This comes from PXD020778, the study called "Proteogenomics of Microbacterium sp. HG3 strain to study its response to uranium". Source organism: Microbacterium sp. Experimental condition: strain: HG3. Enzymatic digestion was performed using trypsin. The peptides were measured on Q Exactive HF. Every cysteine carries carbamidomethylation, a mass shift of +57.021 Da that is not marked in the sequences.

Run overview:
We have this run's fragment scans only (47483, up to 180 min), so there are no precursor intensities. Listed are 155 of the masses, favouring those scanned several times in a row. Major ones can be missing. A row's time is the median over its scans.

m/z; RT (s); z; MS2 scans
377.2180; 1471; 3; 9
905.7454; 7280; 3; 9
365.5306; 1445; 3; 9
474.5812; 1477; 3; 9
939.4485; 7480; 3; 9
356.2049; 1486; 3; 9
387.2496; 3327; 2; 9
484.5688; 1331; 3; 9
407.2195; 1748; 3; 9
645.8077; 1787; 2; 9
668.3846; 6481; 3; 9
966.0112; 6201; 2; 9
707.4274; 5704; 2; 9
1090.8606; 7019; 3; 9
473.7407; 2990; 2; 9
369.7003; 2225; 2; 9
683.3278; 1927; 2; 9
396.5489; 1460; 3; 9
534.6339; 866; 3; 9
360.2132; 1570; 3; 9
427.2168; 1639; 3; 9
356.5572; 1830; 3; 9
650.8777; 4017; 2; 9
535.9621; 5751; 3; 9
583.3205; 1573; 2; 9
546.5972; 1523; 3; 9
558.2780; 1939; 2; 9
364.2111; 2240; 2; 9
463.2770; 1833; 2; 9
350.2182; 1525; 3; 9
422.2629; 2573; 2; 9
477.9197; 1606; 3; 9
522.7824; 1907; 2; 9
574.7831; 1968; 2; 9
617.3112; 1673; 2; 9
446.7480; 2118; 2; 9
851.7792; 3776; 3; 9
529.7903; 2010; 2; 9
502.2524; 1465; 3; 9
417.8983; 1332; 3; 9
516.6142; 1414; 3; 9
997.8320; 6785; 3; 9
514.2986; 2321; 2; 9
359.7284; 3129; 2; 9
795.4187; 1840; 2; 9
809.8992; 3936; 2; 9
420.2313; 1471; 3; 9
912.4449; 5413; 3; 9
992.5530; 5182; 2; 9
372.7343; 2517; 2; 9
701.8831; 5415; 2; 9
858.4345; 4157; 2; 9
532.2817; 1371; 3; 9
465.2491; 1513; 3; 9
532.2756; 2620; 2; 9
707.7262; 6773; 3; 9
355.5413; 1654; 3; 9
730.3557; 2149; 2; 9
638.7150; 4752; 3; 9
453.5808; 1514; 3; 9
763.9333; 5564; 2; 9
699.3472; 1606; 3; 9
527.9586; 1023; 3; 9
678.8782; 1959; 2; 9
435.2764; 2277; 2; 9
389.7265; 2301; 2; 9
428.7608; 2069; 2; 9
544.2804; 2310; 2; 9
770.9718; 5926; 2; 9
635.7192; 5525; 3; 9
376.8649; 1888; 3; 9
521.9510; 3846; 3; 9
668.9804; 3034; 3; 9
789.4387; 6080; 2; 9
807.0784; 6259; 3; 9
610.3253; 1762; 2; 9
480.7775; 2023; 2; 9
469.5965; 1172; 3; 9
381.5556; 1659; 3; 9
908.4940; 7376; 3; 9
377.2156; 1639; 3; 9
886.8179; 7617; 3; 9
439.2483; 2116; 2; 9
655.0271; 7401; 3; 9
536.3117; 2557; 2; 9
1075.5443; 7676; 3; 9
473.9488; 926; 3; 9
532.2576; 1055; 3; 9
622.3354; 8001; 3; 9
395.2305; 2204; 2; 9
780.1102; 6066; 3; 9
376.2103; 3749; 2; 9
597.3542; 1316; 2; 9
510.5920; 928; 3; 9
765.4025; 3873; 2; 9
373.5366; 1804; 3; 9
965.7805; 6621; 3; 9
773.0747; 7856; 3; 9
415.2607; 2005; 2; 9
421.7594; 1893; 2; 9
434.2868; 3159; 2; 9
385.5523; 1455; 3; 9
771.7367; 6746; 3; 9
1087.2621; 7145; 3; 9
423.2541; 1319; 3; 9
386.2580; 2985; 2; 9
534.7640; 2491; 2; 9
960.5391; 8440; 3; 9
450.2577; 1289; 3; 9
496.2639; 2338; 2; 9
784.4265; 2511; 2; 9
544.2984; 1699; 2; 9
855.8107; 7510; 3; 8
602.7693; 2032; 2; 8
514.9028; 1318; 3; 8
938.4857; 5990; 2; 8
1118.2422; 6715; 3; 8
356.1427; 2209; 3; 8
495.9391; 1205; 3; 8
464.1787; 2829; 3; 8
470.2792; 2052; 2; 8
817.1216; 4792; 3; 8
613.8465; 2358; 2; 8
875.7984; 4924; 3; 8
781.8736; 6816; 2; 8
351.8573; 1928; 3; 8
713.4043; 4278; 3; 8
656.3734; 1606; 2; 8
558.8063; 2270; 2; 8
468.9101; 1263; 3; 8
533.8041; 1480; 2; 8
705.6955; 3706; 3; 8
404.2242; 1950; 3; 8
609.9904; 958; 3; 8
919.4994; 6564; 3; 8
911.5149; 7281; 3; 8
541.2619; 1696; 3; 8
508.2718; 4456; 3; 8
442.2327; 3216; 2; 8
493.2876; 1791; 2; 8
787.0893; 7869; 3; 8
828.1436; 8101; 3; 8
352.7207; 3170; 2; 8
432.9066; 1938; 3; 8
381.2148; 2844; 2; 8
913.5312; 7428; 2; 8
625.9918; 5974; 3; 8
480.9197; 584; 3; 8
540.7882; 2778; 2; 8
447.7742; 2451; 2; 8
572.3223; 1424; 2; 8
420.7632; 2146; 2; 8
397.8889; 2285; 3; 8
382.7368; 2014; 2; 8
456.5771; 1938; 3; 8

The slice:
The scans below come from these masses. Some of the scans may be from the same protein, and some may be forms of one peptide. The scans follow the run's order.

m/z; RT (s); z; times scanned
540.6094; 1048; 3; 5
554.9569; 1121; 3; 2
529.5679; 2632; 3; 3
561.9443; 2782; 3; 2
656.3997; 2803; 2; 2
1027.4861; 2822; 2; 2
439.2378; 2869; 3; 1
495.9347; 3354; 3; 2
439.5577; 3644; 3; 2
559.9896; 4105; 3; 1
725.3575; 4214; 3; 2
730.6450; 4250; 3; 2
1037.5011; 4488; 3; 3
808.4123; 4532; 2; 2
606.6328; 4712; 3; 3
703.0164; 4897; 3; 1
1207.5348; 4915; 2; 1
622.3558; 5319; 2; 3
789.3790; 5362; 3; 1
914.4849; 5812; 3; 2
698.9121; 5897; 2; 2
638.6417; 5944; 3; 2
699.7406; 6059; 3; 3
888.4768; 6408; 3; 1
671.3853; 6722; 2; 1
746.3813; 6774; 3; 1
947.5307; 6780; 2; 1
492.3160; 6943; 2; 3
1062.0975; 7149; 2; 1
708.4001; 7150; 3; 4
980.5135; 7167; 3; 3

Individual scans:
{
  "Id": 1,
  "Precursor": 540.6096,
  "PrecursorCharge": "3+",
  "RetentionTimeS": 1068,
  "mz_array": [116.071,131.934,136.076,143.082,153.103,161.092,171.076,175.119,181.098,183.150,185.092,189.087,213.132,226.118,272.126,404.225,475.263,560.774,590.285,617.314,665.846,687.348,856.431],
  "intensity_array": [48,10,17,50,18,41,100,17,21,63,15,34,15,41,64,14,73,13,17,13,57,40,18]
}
Annotated peaks: 175.119 [y1 +R], 404.225 [y4 +TAG], 475.263 [y5 +A], 590.285 [y6 +D], 687.348 [y7 +P], 560.774 [y10^2+ +NRY], 617.314 [y11^2+ +I], 665.846 [y12^2+ +P], 189.087 [b2 +ST], 171.076 [b2-H2O], 272.126 [b3-H2O], 161.092 [a2], 136.076 [imm(Y)]
Sequence: STTPINRYPDATAGR
Match confidence: very high
Alternatives: none found

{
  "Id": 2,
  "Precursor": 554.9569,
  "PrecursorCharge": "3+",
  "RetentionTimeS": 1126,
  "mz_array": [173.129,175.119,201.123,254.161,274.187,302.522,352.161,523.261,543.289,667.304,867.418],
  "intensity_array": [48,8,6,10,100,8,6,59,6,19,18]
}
Annotated peaks: 175.119 [y1 +R], 274.187 [y2 +V], 543.289 [y5 +PGD], 201.123 [b2 +TV], 867.418 [b8], 173.129 [a2], 254.161 [PR internal], 352.161 [HVD internal], 523.261 [PRPGD internal]
Sequence: TVSVEHVDPRPGDVR
Match confidence: high
Alternatives: none found

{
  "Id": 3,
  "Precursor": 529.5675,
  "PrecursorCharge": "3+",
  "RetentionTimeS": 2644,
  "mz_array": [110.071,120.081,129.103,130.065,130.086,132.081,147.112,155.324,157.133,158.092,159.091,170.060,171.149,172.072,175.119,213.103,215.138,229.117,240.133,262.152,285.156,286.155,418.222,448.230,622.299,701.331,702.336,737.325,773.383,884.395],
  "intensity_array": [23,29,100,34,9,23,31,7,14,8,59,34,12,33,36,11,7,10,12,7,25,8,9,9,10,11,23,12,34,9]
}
Annotated peaks: 175.119 [y1 +R], 262.152 [y2 +S], 448.230 [y3 +W], 622.299 [y5 +SS], 737.325 [y6 +D], 884.395 [y7 +F], 158.092 [y1-NH3], 120.081 [imm(F)], 159.091 [imm(W)]
Sequence: WSDGKEFDSSWSR
Match confidence: very high
Alternatives: none found

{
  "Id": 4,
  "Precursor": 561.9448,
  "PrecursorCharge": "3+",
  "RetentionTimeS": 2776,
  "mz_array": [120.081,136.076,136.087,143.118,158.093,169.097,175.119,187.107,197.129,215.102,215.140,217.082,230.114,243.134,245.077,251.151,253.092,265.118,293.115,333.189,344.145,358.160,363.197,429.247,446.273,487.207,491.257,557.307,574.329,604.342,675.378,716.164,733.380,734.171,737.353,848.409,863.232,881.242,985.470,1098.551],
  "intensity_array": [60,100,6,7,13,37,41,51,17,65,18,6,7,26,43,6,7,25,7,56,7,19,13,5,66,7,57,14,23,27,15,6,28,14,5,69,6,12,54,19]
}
Annotated peaks: 175.119 [y1 +R], 363.197 [y3 +TS], 491.257 [y5 +GA], 604.342 [y6 +L], 733.380 [y7 +E], 848.409 [y8 +D], 985.470 [y9 +H], 1098.551 [y10 +L], 215.102 [b2 +VD], 344.145 [b3 +E], 158.093 [y1-NH3], 187.107 [a2], 215.140 [EL-CO internal], 217.082 [DE-CO internal], 230.114 [GAT internal], 243.134 [EL internal], 245.077 [DE internal], 251.151 [LH internal], 253.092 [HD internal], 358.160 [DEL internal]
Sequence: VDELELHDELGATSR
Match confidence: very high
Alternatives: none found

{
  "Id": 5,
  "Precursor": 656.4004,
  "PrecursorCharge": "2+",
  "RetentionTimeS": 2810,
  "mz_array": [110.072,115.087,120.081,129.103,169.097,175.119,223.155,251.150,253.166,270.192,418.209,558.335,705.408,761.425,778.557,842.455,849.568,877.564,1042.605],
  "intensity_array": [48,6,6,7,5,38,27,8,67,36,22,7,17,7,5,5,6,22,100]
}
Annotated peaks: 175.119 [y1 +R], 761.425 [y7], 1042.605 [y10 +PAI], 270.192 [b2 +IR], 877.564 [b9], 418.209 [y3-NH3], 253.166 [b2-NH3], 849.568 [a9], 169.097 [PA internal]
Sequence: IRPAIAALAPYR
Match confidence: high
Alternatives: none found

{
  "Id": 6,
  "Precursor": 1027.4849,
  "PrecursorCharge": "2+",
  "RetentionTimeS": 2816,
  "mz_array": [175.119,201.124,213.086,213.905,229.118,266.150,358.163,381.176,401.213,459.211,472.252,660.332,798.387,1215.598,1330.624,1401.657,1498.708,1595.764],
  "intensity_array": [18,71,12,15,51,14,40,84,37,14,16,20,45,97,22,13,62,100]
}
Annotated peaks: 175.119 [y1 +R], 401.213 [y3 +PE], 472.252 [y4 +A], 660.332 [y6 +ST], 1215.598 [y11], 1330.624 [y12 +N(+0.98)], 1401.657 [y13 +A], 1498.708 [y14 +P], 1595.764 [y15 +P], 798.387 [y15^2+], 229.118 [b2 +DI], 358.163 [b3 +E], 459.211 [b4 +T], 201.124 [a2], 266.150 [PPA internal], 381.176 [PPAN(+0.98) internal]
Sequence: DIETPPAN(+0.98)GEQLQSTAPER
Match confidence: very high
Alternatives: none found

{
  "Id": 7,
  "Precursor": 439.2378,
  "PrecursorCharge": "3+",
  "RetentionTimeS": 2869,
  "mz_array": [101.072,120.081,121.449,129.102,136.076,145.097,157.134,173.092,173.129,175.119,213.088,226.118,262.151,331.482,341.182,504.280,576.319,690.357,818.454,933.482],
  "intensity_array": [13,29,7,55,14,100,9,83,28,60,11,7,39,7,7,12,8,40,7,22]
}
Annotated peaks: 175.119 [y1 +R], 262.151 [y2 +S], 504.280 [y4 +LE], 690.357 [y5 +W], 818.454 [y6 +K], 933.482 [y7 +D], 173.092 [b2 +TA], 145.097 [a2], 213.088 [PD internal], 341.182 [PDK internal]
Sequence: TALPDKWLESR
Match confidence: very high
Alternatives: none found

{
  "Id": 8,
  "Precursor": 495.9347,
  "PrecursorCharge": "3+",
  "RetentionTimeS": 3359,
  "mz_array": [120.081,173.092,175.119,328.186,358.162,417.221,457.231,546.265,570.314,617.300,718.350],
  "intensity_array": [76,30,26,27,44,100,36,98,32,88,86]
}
Annotated peaks: 175.119 [y1 +R], 417.221 [y4 +GGQ], 546.265 [y5 +E], 617.300 [y6 +A], 718.350 [y7 +T], 358.162 [b3 +IED], 570.314 [b5 +IV], 173.092 [TA internal], 328.186 [DIV internal], 457.231 [EDIV internal]
Sequence: IEDIVVVTAEGGQR
Match confidence: very high
Alternatives: none found

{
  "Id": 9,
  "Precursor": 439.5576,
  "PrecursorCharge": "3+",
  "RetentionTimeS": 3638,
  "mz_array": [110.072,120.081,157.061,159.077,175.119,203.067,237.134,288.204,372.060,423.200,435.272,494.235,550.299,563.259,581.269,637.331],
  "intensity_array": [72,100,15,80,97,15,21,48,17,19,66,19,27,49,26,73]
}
Annotated peaks: 175.119 [y1 +R], 288.204 [y2 +L], 435.272 [y3 +F], 550.299 [y4 +D], 637.331 [y5 +S], 423.200 [b4], 494.235 [b5 +A], 581.269 [b6 +S], 563.259 [b6-H2O], 159.077 [a2], 203.067 [SD internal], 237.134 [VH internal], 110.072 [imm(H)], 120.081 [imm(F)]
Sequence: DAVHASVSDFLR
Match confidence: very high
Alternatives: none found

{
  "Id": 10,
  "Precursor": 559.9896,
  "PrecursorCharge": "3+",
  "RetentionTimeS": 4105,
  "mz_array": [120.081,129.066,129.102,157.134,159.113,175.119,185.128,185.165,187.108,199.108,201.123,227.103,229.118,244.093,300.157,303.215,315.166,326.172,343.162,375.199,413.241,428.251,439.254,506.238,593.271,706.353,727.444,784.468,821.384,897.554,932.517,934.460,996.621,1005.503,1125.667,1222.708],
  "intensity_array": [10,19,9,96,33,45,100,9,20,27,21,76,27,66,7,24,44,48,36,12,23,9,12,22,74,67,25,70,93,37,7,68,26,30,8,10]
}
Annotated peaks: 175.119 [y1 +R], 303.215 [y2 +K], 727.444 [y6], 784.468 [y7 +G], 897.554 [y8 +L], 996.621 [y9 +V], 1125.667 [y10 +E], 1222.708 [y11 +P], 129.066 [b2 +AG], 244.093 [b3 +D], 343.162 [b4 +V], 315.166 [a4], 326.172 [PEV internal], 439.254 [VIPE internal]
Sequence: AGDVIPEVLGPVVEKR
Match confidence: very high
Alternatives: none found
Likely co-fragmented peptide: LALDLSMAER/2 at m/z 559.80, with 185.128 [b2], 375.199 [y3], 413.241 [b4], 506.238 [y4], 593.271 [y5], 706.353 [y6], 821.384 [y7], 1005.503 [y9]

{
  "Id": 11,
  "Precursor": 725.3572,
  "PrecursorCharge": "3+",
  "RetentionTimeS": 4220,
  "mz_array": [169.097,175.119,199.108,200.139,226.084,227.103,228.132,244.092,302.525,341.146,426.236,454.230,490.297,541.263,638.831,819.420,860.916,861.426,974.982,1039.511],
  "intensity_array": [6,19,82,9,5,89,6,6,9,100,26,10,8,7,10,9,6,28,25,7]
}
Annotated peaks: 175.119 [y1 +R], 490.297 [y4 +LTT], 819.420 [y7 +AEE], 638.831 [y11^2+], 860.916 [y15^2+], 227.103 [b2 +PE], 341.146 [b3 +N], 454.230 [b4 +I], 541.263 [b5 +S], 199.108 [a2], 426.236 [a4], 200.139 [NI-CO internal], 226.084 [EN-H2O internal], 228.132 [NI internal], 244.092 [EN internal]
Sequence: PENISLEDARTEAEELTTR
Match confidence: high
Alternatives: none found

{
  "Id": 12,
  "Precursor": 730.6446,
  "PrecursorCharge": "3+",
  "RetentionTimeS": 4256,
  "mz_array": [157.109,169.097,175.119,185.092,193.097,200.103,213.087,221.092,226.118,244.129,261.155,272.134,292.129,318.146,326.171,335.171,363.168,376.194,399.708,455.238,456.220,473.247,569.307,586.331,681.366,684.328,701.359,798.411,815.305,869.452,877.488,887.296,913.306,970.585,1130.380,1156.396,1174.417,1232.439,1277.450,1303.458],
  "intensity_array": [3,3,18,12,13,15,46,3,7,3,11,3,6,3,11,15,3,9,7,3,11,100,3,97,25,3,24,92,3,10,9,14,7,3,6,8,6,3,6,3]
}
Annotated peaks: none made
Sequence: none found

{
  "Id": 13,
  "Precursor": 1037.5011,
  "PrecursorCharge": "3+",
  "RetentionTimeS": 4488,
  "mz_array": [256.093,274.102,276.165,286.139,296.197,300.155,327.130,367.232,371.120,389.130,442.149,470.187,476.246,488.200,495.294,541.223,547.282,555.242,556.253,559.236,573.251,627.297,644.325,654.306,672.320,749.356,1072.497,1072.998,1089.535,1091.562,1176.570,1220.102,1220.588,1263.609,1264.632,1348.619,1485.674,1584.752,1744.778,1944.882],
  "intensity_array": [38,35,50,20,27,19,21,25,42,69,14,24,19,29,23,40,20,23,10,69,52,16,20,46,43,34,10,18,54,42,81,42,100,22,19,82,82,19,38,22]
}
Annotated peaks: 276.165 [y2 +TR], 476.246 [y4 +AE], 547.282 [y5 +A], 749.356 [y7 +AM], 1089.535 [y11], 1176.570 [y12 +S], 1348.619 [y14 +GD], 1485.674 [y15 +H], 1584.752 [y16 +V], 1744.778 [y17 +C], 1944.882 [y19 +SI], 1072.497 [y21^2+ +AQ], 1220.102 [y24^2+ +PVV], 300.155 [b3 +AID], 573.251 [b6 +GTD], 672.320 [b7 +V], 555.242 [b6-H2O], 654.306 [b7-H2O], 644.325 [a7], 256.093 [DGT-H2O internal], 274.102 [DGT internal], 286.139 [IDG internal], 296.197 [VPV internal], 367.232 [PVVA internal], 389.130 [DGTD internal], 495.294 [PVVAQ internal], 1072.998 [y21^2+ iso1]
Sequence: AIDGTDVPVVAQSICVHGDSPGSVAMAAETR
Match confidence: very high
Alternatives: none found

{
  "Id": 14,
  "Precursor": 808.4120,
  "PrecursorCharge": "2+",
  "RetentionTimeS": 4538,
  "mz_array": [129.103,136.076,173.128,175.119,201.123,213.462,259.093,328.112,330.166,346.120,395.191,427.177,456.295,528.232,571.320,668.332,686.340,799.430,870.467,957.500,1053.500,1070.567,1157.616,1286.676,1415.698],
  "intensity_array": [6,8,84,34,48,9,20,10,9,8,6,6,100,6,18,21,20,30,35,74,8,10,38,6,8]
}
Annotated peaks: 175.119 [y1 +R], 456.295 [y4 +PLA], 571.320 [y5 +D], 686.340 [y6 +D], 799.430 [y7 +I], 870.467 [y8 +A], 957.500 [y9 +S], 1157.616 [y11 +SL], 1415.698 [y13 +EE], 201.123 [b2 +TV], 330.166 [b3 +E], 668.332 [y6-H2O], 528.232 [b5-H2O], 173.128 [a2], 259.093 [EE internal], 328.112 [DDP internal]
Sequence: TVEESLSAIDDPLAR
Match confidence: very high
Alternatives: none found

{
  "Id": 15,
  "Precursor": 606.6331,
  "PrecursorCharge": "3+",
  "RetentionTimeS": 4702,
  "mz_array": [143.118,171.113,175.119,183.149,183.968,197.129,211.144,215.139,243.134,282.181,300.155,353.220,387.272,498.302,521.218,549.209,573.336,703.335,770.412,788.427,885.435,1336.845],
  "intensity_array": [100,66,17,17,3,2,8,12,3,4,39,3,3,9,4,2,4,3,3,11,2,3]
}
Annotated peaks: none made
Sequence: none found

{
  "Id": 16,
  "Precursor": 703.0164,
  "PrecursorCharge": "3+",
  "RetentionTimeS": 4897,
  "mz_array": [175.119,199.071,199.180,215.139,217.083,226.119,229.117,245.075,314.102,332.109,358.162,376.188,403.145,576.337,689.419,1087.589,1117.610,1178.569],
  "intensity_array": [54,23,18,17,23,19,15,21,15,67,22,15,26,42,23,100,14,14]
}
Annotated peaks: 175.119 [y1 +R], 1087.589 [y9], 217.083 [b2 +DT], 332.109 [b3 +D], 403.145 [b4 +A], 199.071 [b2-H2O], 314.102 [b3-H2O], 226.119 [PQ internal], 229.117 [ID internal], 245.075 [DE internal], 358.162 [IDE internal], 376.188 [FID internal]
Sequence: DTDAFIDEIPQAYKPIDR
Match confidence: high
Alternatives: none found

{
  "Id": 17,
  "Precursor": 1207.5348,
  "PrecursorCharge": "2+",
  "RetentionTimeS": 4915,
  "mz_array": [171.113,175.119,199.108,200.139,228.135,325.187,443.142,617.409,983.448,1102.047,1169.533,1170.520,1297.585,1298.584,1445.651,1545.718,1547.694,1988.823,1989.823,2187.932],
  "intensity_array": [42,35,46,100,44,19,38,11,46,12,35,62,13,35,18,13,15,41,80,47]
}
Annotated peaks: none made
Sequence: unidentified

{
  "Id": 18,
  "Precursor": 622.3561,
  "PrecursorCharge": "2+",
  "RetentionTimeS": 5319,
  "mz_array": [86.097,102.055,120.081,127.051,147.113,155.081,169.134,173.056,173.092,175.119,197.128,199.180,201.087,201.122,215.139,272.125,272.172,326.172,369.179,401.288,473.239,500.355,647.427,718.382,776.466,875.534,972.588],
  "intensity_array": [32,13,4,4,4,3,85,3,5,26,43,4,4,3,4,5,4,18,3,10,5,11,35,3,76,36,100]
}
Annotated peaks: 175.119 [y1 +R], 401.288 [y3 +LI], 500.355 [y4 +V], 647.427 [y5 +F], 776.466 [y6 +E], 875.534 [y7 +V], 972.588 [y8 +P], 173.056 [b2 +GD], 272.125 [b3 +V], 369.179 [b4 +P], 169.134 [VP-CO internal], 197.128 [VP internal], 326.172 [PVE internal], 473.239 [PVEF internal], 86.097 [imm(L/I)], 102.055 [imm(E)], 120.081 [imm(F)]
Sequence: GDVPVEFVLIR
Match confidence: very high
Alternatives: none found

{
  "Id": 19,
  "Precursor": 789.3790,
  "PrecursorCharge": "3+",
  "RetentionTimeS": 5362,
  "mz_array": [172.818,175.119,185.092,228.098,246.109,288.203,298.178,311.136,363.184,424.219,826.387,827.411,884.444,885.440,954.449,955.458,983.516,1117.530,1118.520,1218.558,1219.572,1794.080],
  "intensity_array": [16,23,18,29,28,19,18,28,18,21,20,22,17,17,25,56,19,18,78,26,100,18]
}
Annotated peaks: none made
Sequence: none found

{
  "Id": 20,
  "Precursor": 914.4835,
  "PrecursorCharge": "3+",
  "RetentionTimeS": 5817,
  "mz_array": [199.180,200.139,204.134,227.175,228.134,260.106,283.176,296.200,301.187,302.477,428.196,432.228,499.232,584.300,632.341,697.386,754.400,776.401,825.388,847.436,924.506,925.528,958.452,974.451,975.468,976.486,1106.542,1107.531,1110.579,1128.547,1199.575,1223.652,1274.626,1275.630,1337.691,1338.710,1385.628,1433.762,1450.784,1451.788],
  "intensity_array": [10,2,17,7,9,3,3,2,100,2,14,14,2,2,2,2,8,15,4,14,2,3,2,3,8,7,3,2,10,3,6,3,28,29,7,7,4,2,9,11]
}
Annotated peaks: none made
Sequence: no confident match

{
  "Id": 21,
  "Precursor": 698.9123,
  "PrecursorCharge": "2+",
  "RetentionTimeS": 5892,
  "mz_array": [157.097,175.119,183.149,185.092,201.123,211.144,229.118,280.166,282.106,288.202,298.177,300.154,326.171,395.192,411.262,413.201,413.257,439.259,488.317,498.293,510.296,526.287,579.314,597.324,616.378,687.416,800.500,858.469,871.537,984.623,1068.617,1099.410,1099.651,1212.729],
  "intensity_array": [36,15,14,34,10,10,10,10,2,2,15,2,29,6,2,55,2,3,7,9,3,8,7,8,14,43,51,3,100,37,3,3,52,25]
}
Annotated peaks: 175.119 [y1 +R], 288.202 [y2 +L], 488.317 [y4 +TV], 616.378 [y5 +Q], 687.416 [y6 +A], 800.500 [y7 +L], 871.537 [y8 +A], 984.623 [y9 +I], 1099.651 [y10 +D], 1212.729 [y11 +L], 185.092 [b2 +SP], 298.177 [b3 +L], 413.201 [b4 +D], 526.287 [b5 +I], 597.324 [b6 +A], 280.166 [b3-H2O], 395.192 [b4-H2O], 579.314 [b6-H2O], 157.097 [a2], 498.293 [a5], 183.149 [PL-CO internal], 201.123 [TV internal], 211.144 [PL internal], 229.118 [LD internal], 300.154 [DIA internal], 326.171 [PLD internal], 439.259 [PLDI internal], 510.296 [PLDIA internal]
Sequence: SPLDIALAQTVLR
Match confidence: very high
Alternatives: none found

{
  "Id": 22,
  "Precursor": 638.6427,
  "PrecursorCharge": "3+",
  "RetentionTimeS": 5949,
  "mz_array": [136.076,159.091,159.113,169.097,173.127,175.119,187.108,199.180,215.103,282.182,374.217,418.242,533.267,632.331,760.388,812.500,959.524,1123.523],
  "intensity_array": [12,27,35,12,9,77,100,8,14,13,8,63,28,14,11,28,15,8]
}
Annotated peaks: none made
Sequence: no reliable match

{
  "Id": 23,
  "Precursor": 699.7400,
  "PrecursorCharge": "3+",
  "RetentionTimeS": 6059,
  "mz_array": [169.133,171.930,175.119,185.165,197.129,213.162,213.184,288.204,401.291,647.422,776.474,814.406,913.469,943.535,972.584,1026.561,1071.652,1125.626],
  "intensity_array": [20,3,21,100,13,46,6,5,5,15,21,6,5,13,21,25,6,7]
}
Compared with scan 18, this peptide measures about 853.50 Da heavier. Recurring here: that scan's y1, y3, y5, y6 and y8. Moved by the same mass: that scan's b2 to 1026.561 (b10 here), b3 to 1125.626 (b11 here).
Annotated peaks: 175.119 [y1 +R], 288.204 [y2 +I], 401.291 [y3 +L], 647.422 [y5 +FV], 776.474 [y6 +E], 972.584 [y8 +PV], 1071.652 [y9 +V], 213.162 [b2 +LV], 1026.561 [b10], 1125.626 [b11 +V], 185.165 [a2], 169.133 [VP-CO internal], 197.129 [VP internal]
Sequence: LVLDSIGRGDVPVEFVLIR
Match confidence: high
Alternatives: none found

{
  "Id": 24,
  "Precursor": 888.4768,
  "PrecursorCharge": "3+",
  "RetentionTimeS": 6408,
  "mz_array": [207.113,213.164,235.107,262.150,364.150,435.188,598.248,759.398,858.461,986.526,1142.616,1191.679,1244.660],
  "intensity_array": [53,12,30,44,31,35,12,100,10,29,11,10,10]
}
Annotated peaks: 262.150 [y2 +SR], 759.398 [y7], 858.461 [y8 +V], 986.526 [y9 +Q], 235.107 [b2 +SF], 364.150 [b3 +E], 435.188 [b4 +A], 598.248 [b5 +Y], 207.113 [a2]
Sequence: SFEAYPSLVAVAGAKSVQVPLTADSR
Match confidence: high
Alternatives: none found

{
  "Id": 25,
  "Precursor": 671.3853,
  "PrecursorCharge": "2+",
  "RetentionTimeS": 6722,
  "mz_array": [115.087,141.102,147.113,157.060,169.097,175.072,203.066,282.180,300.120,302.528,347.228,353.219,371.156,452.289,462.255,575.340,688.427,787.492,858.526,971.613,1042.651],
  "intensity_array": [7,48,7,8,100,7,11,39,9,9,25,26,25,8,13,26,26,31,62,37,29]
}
Annotated peaks: 147.113 [y1 +K], 347.228 [y3 +SL], 462.255 [y4 +D], 575.340 [y5 +L], 688.427 [y6 +L], 787.492 [y7 +V], 858.526 [y8 +A], 971.613 [y9 +L], 1042.651 [y10 +A], 203.066 [b2 +SD], 300.120 [b3 +P], 371.156 [b4 +A], 175.072 [a2], 141.102 [PA-CO internal], 169.097 [PA internal], 282.180 [PAL internal], 353.219 [PALA internal], 452.289 [PALAV internal]
Sequence: SDPALAVLLDSLK
Match confidence: very high
Alternatives: none found

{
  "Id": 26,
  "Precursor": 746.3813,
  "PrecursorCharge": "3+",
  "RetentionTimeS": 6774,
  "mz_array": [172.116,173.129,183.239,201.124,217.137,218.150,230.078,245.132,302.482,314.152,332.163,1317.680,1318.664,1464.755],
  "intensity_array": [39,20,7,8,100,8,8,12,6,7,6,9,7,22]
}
Annotated peaks: 218.150 [y2 +AK], 1317.680 [y11], 1464.755 [y12 +F], 245.132 [b2 +ML], 332.163 [b3 +S], 201.124 [y2-NH3], 314.152 [b3-H2O], 217.137 [a2], 230.078 [DN internal]
Sequence: MLSLDNVFSIDELREWAAK
Match confidence: high
Alternatives: none found

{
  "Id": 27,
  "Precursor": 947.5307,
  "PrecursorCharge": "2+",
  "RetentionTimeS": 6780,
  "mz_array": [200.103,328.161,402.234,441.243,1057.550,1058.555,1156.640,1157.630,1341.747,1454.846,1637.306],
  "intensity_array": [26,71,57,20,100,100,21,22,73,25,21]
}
Annotated peaks: 402.234 [y4], 1057.550 [y11], 200.103 [b2 +AQ], 328.161 [b3 +Q], 441.243 [b4 +L], 1058.555 [y11 iso1]
Sequence: AQQLLALVGLADLADSPAK
Match confidence: high
Alternatives: none found

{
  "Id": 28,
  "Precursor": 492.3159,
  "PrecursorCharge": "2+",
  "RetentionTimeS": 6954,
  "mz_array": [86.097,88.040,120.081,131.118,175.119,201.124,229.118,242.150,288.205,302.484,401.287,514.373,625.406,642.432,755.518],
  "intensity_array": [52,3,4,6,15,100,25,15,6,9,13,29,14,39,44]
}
Annotated peaks: 175.119 [y1 +R], 288.205 [y2 +L], 401.287 [y3 +L], 514.373 [y4 +L], 642.432 [y5 +Q], 755.518 [y6 +L], 229.118 [b2 +DI], 625.406 [y5-NH3], 88.040 [a1], 201.124 [a2], 242.150 [LQ internal], 86.097 [imm(L/I)]
Sequence: DILQLLLR
Match confidence: very high
Alternatives: none found

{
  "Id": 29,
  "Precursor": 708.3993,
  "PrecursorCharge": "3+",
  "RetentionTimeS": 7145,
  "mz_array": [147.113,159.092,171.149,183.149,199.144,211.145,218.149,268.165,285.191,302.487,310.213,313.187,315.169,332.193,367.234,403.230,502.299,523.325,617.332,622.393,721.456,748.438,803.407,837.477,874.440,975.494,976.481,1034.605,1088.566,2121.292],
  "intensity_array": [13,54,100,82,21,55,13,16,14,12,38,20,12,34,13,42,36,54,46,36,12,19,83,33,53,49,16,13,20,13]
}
Annotated peaks: 147.113 [y1 +K], 218.149 [y2 +A], 332.193 [y3 +N], 403.230 [y4 +A], 502.299 [y5 +V], 617.332 [y6 +D], 803.407 [y7 +W], 874.440 [y8 +A], 975.494 [y9 +T], 1088.566 [y10 +L], 199.144 [b2 +VV], 622.393 [b7], 721.456 [b8 +V], 315.169 [y3-NH3], 171.149 [a2], 183.149 [PI-CO internal], 211.145 [PI internal], 310.213 [VPI internal], 313.187 [VGGV internal], 367.234 [PIVG internal], 523.325 [PIVGGV internal], 159.092 [imm(W)]
Sequence: VVPIVGGVVGSALTAWDVANAK
Match confidence: very high
Alternatives: none found

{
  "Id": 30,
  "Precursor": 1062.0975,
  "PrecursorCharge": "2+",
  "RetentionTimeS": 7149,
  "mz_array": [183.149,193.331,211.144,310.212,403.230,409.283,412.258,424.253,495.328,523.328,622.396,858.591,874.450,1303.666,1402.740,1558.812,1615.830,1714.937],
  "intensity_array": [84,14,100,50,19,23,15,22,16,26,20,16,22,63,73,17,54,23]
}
The same neutral mass as scan 29, at another charge and at about the same time. The peaks in common include that scan's b7, y4 and y8.
Annotated peaks: 403.230 [y4], 874.450 [y8], 1303.666 [y13], 1402.740 [y14 +V], 1558.812 [y16 +GV], 1615.830 [y17 +G], 1714.937 [y18 +V], 409.283 [b4], 622.396 [b7 +VGG], 183.149 [PI-CO internal], 211.144 [PI internal], 310.212 [VPI internal], 523.328 [PIVGGV internal]
Sequence: VVPIVGGVVGSALTAWDVANAK
Match confidence: high
Alternatives: none found

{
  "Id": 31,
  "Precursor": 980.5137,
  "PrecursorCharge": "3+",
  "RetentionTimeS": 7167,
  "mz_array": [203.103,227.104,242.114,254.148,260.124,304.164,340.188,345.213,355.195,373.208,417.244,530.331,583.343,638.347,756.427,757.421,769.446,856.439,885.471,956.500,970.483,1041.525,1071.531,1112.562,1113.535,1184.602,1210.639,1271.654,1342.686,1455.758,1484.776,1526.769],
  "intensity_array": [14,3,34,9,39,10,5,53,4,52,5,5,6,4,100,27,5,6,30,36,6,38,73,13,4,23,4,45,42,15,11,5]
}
Annotated peaks: 304.164 [y2 +ER], 417.244 [y3 +L], 530.331 [y4 +L], 756.427 [y6 +PE], 885.471 [y7 +E], 956.500 [y8 +A], 1071.531 [y9 +D], 1184.602 [y10 +L], 1271.654 [y11 +S], 1455.758 [y13 +IA], 856.439 [y16^2+ +NAA], 203.103 [b2 +TT], 260.124 [b3 +G], 373.208 [b4 +I], 583.343 [b6 +PL], 769.446 [b8 +SV], 1342.686 [b14], 1484.776 [b16 +AA], 242.114 [b3-H2O], 355.195 [b4-H2O], 1210.639 [b13-H2O], 345.213 [a4], 227.104 [EP internal], 340.188 [PEL internal]
Sequence: TTGIPLSVTSAAENAAIASLDAEPELLER
Match confidence: very high
Alternatives: none found

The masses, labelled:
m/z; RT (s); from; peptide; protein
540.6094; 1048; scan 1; STTPINRYPDATAGR; pat
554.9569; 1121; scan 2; TVSVEHVDPRPGDVR; -
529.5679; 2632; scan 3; WSDGKEFDSSWSR; -
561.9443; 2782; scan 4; VDELELHDELGATSR; ligA
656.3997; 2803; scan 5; IRPAIAALAPYR; pat
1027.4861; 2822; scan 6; DIETPPAN(+0.98)GEQLQSTAPER; -
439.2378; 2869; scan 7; TALPDKWLESR; tRNA-dihydrouridine synthase (A0A4Y4B6H6)
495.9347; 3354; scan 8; IEDIVVVTAEGGQR; -
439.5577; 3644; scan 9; DAVHASVSDFLR; -
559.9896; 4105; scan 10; AGDVIPEVLGPVVEKR; ligA
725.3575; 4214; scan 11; PENISLEDARTEAEELTTR; ligA
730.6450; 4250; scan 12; unassigned; -
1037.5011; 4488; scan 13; AIDGTDVPVVAQSICVHGDSPGSVAMAAETR; -
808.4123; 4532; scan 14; TVEESLSAIDDPLAR; pepN
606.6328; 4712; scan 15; unassigned; -
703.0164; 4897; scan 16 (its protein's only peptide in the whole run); DTDAFIDEIPQAYKPIDR; 3'-phosphate/5'-hydroxy nucleic acid ligase (A0A4Y3QHZ6) (rests on one peptide)
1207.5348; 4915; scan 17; unassigned; -
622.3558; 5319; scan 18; GDVPVEFVLIR; Thioredoxin family protein (A0A2T7VQR2)
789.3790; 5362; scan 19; unassigned; -
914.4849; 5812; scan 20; unassigned; -
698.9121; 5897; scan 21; SPLDIALAQTVLR; -
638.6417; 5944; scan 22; unassigned; -
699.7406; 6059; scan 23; LVLDSIGRGDVPVEFVLIR; Thioredoxin family protein (A0A2T7VQR2)
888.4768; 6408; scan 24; SFEAYPSLVAVAGAKSVQVPLTADSR; a variant or close relative of pat
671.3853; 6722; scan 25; SDPALAVLLDSLK; -
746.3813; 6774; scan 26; MLSLDNVFSIDELREWAAK; ligA
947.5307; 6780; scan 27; AQQLLALVGLADLADSPAK; -
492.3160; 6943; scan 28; DILQLLLR; HTH arsR-type domain-containing protein (A0A4Y4B6D7)
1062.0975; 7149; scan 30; VVPIVGGVVGSALTAWDVANAK; -
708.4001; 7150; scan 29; VVPIVGGVVGSALTAWDVANAK; -
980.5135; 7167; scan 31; TTGIPLSVTSAAENAAIASLDAEPELLER; pat

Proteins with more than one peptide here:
- Scans 1, 5, 24 and 31: 4 peptides of Aromatic amino acid aminotransferase (pat, A0A4Y4B141, Microbacterium maritypicum) or of its close relatives.
- Scans 4, 10, 11 and 26: 4 peptides of DNA ligase (ligA, A0AAJ5SGP7, Microbacterium maritypicum). These scans cover residues 2-20, 85-103, 336-350 and 425-440 of its 777 residues.
- Scans 18 and 23: 2 peptides of Thioredoxin family protein (DC432_16035, A0A2T7VQR2, Microbacterium testaceum). These scans cover residues 23-41 of its 62 residues.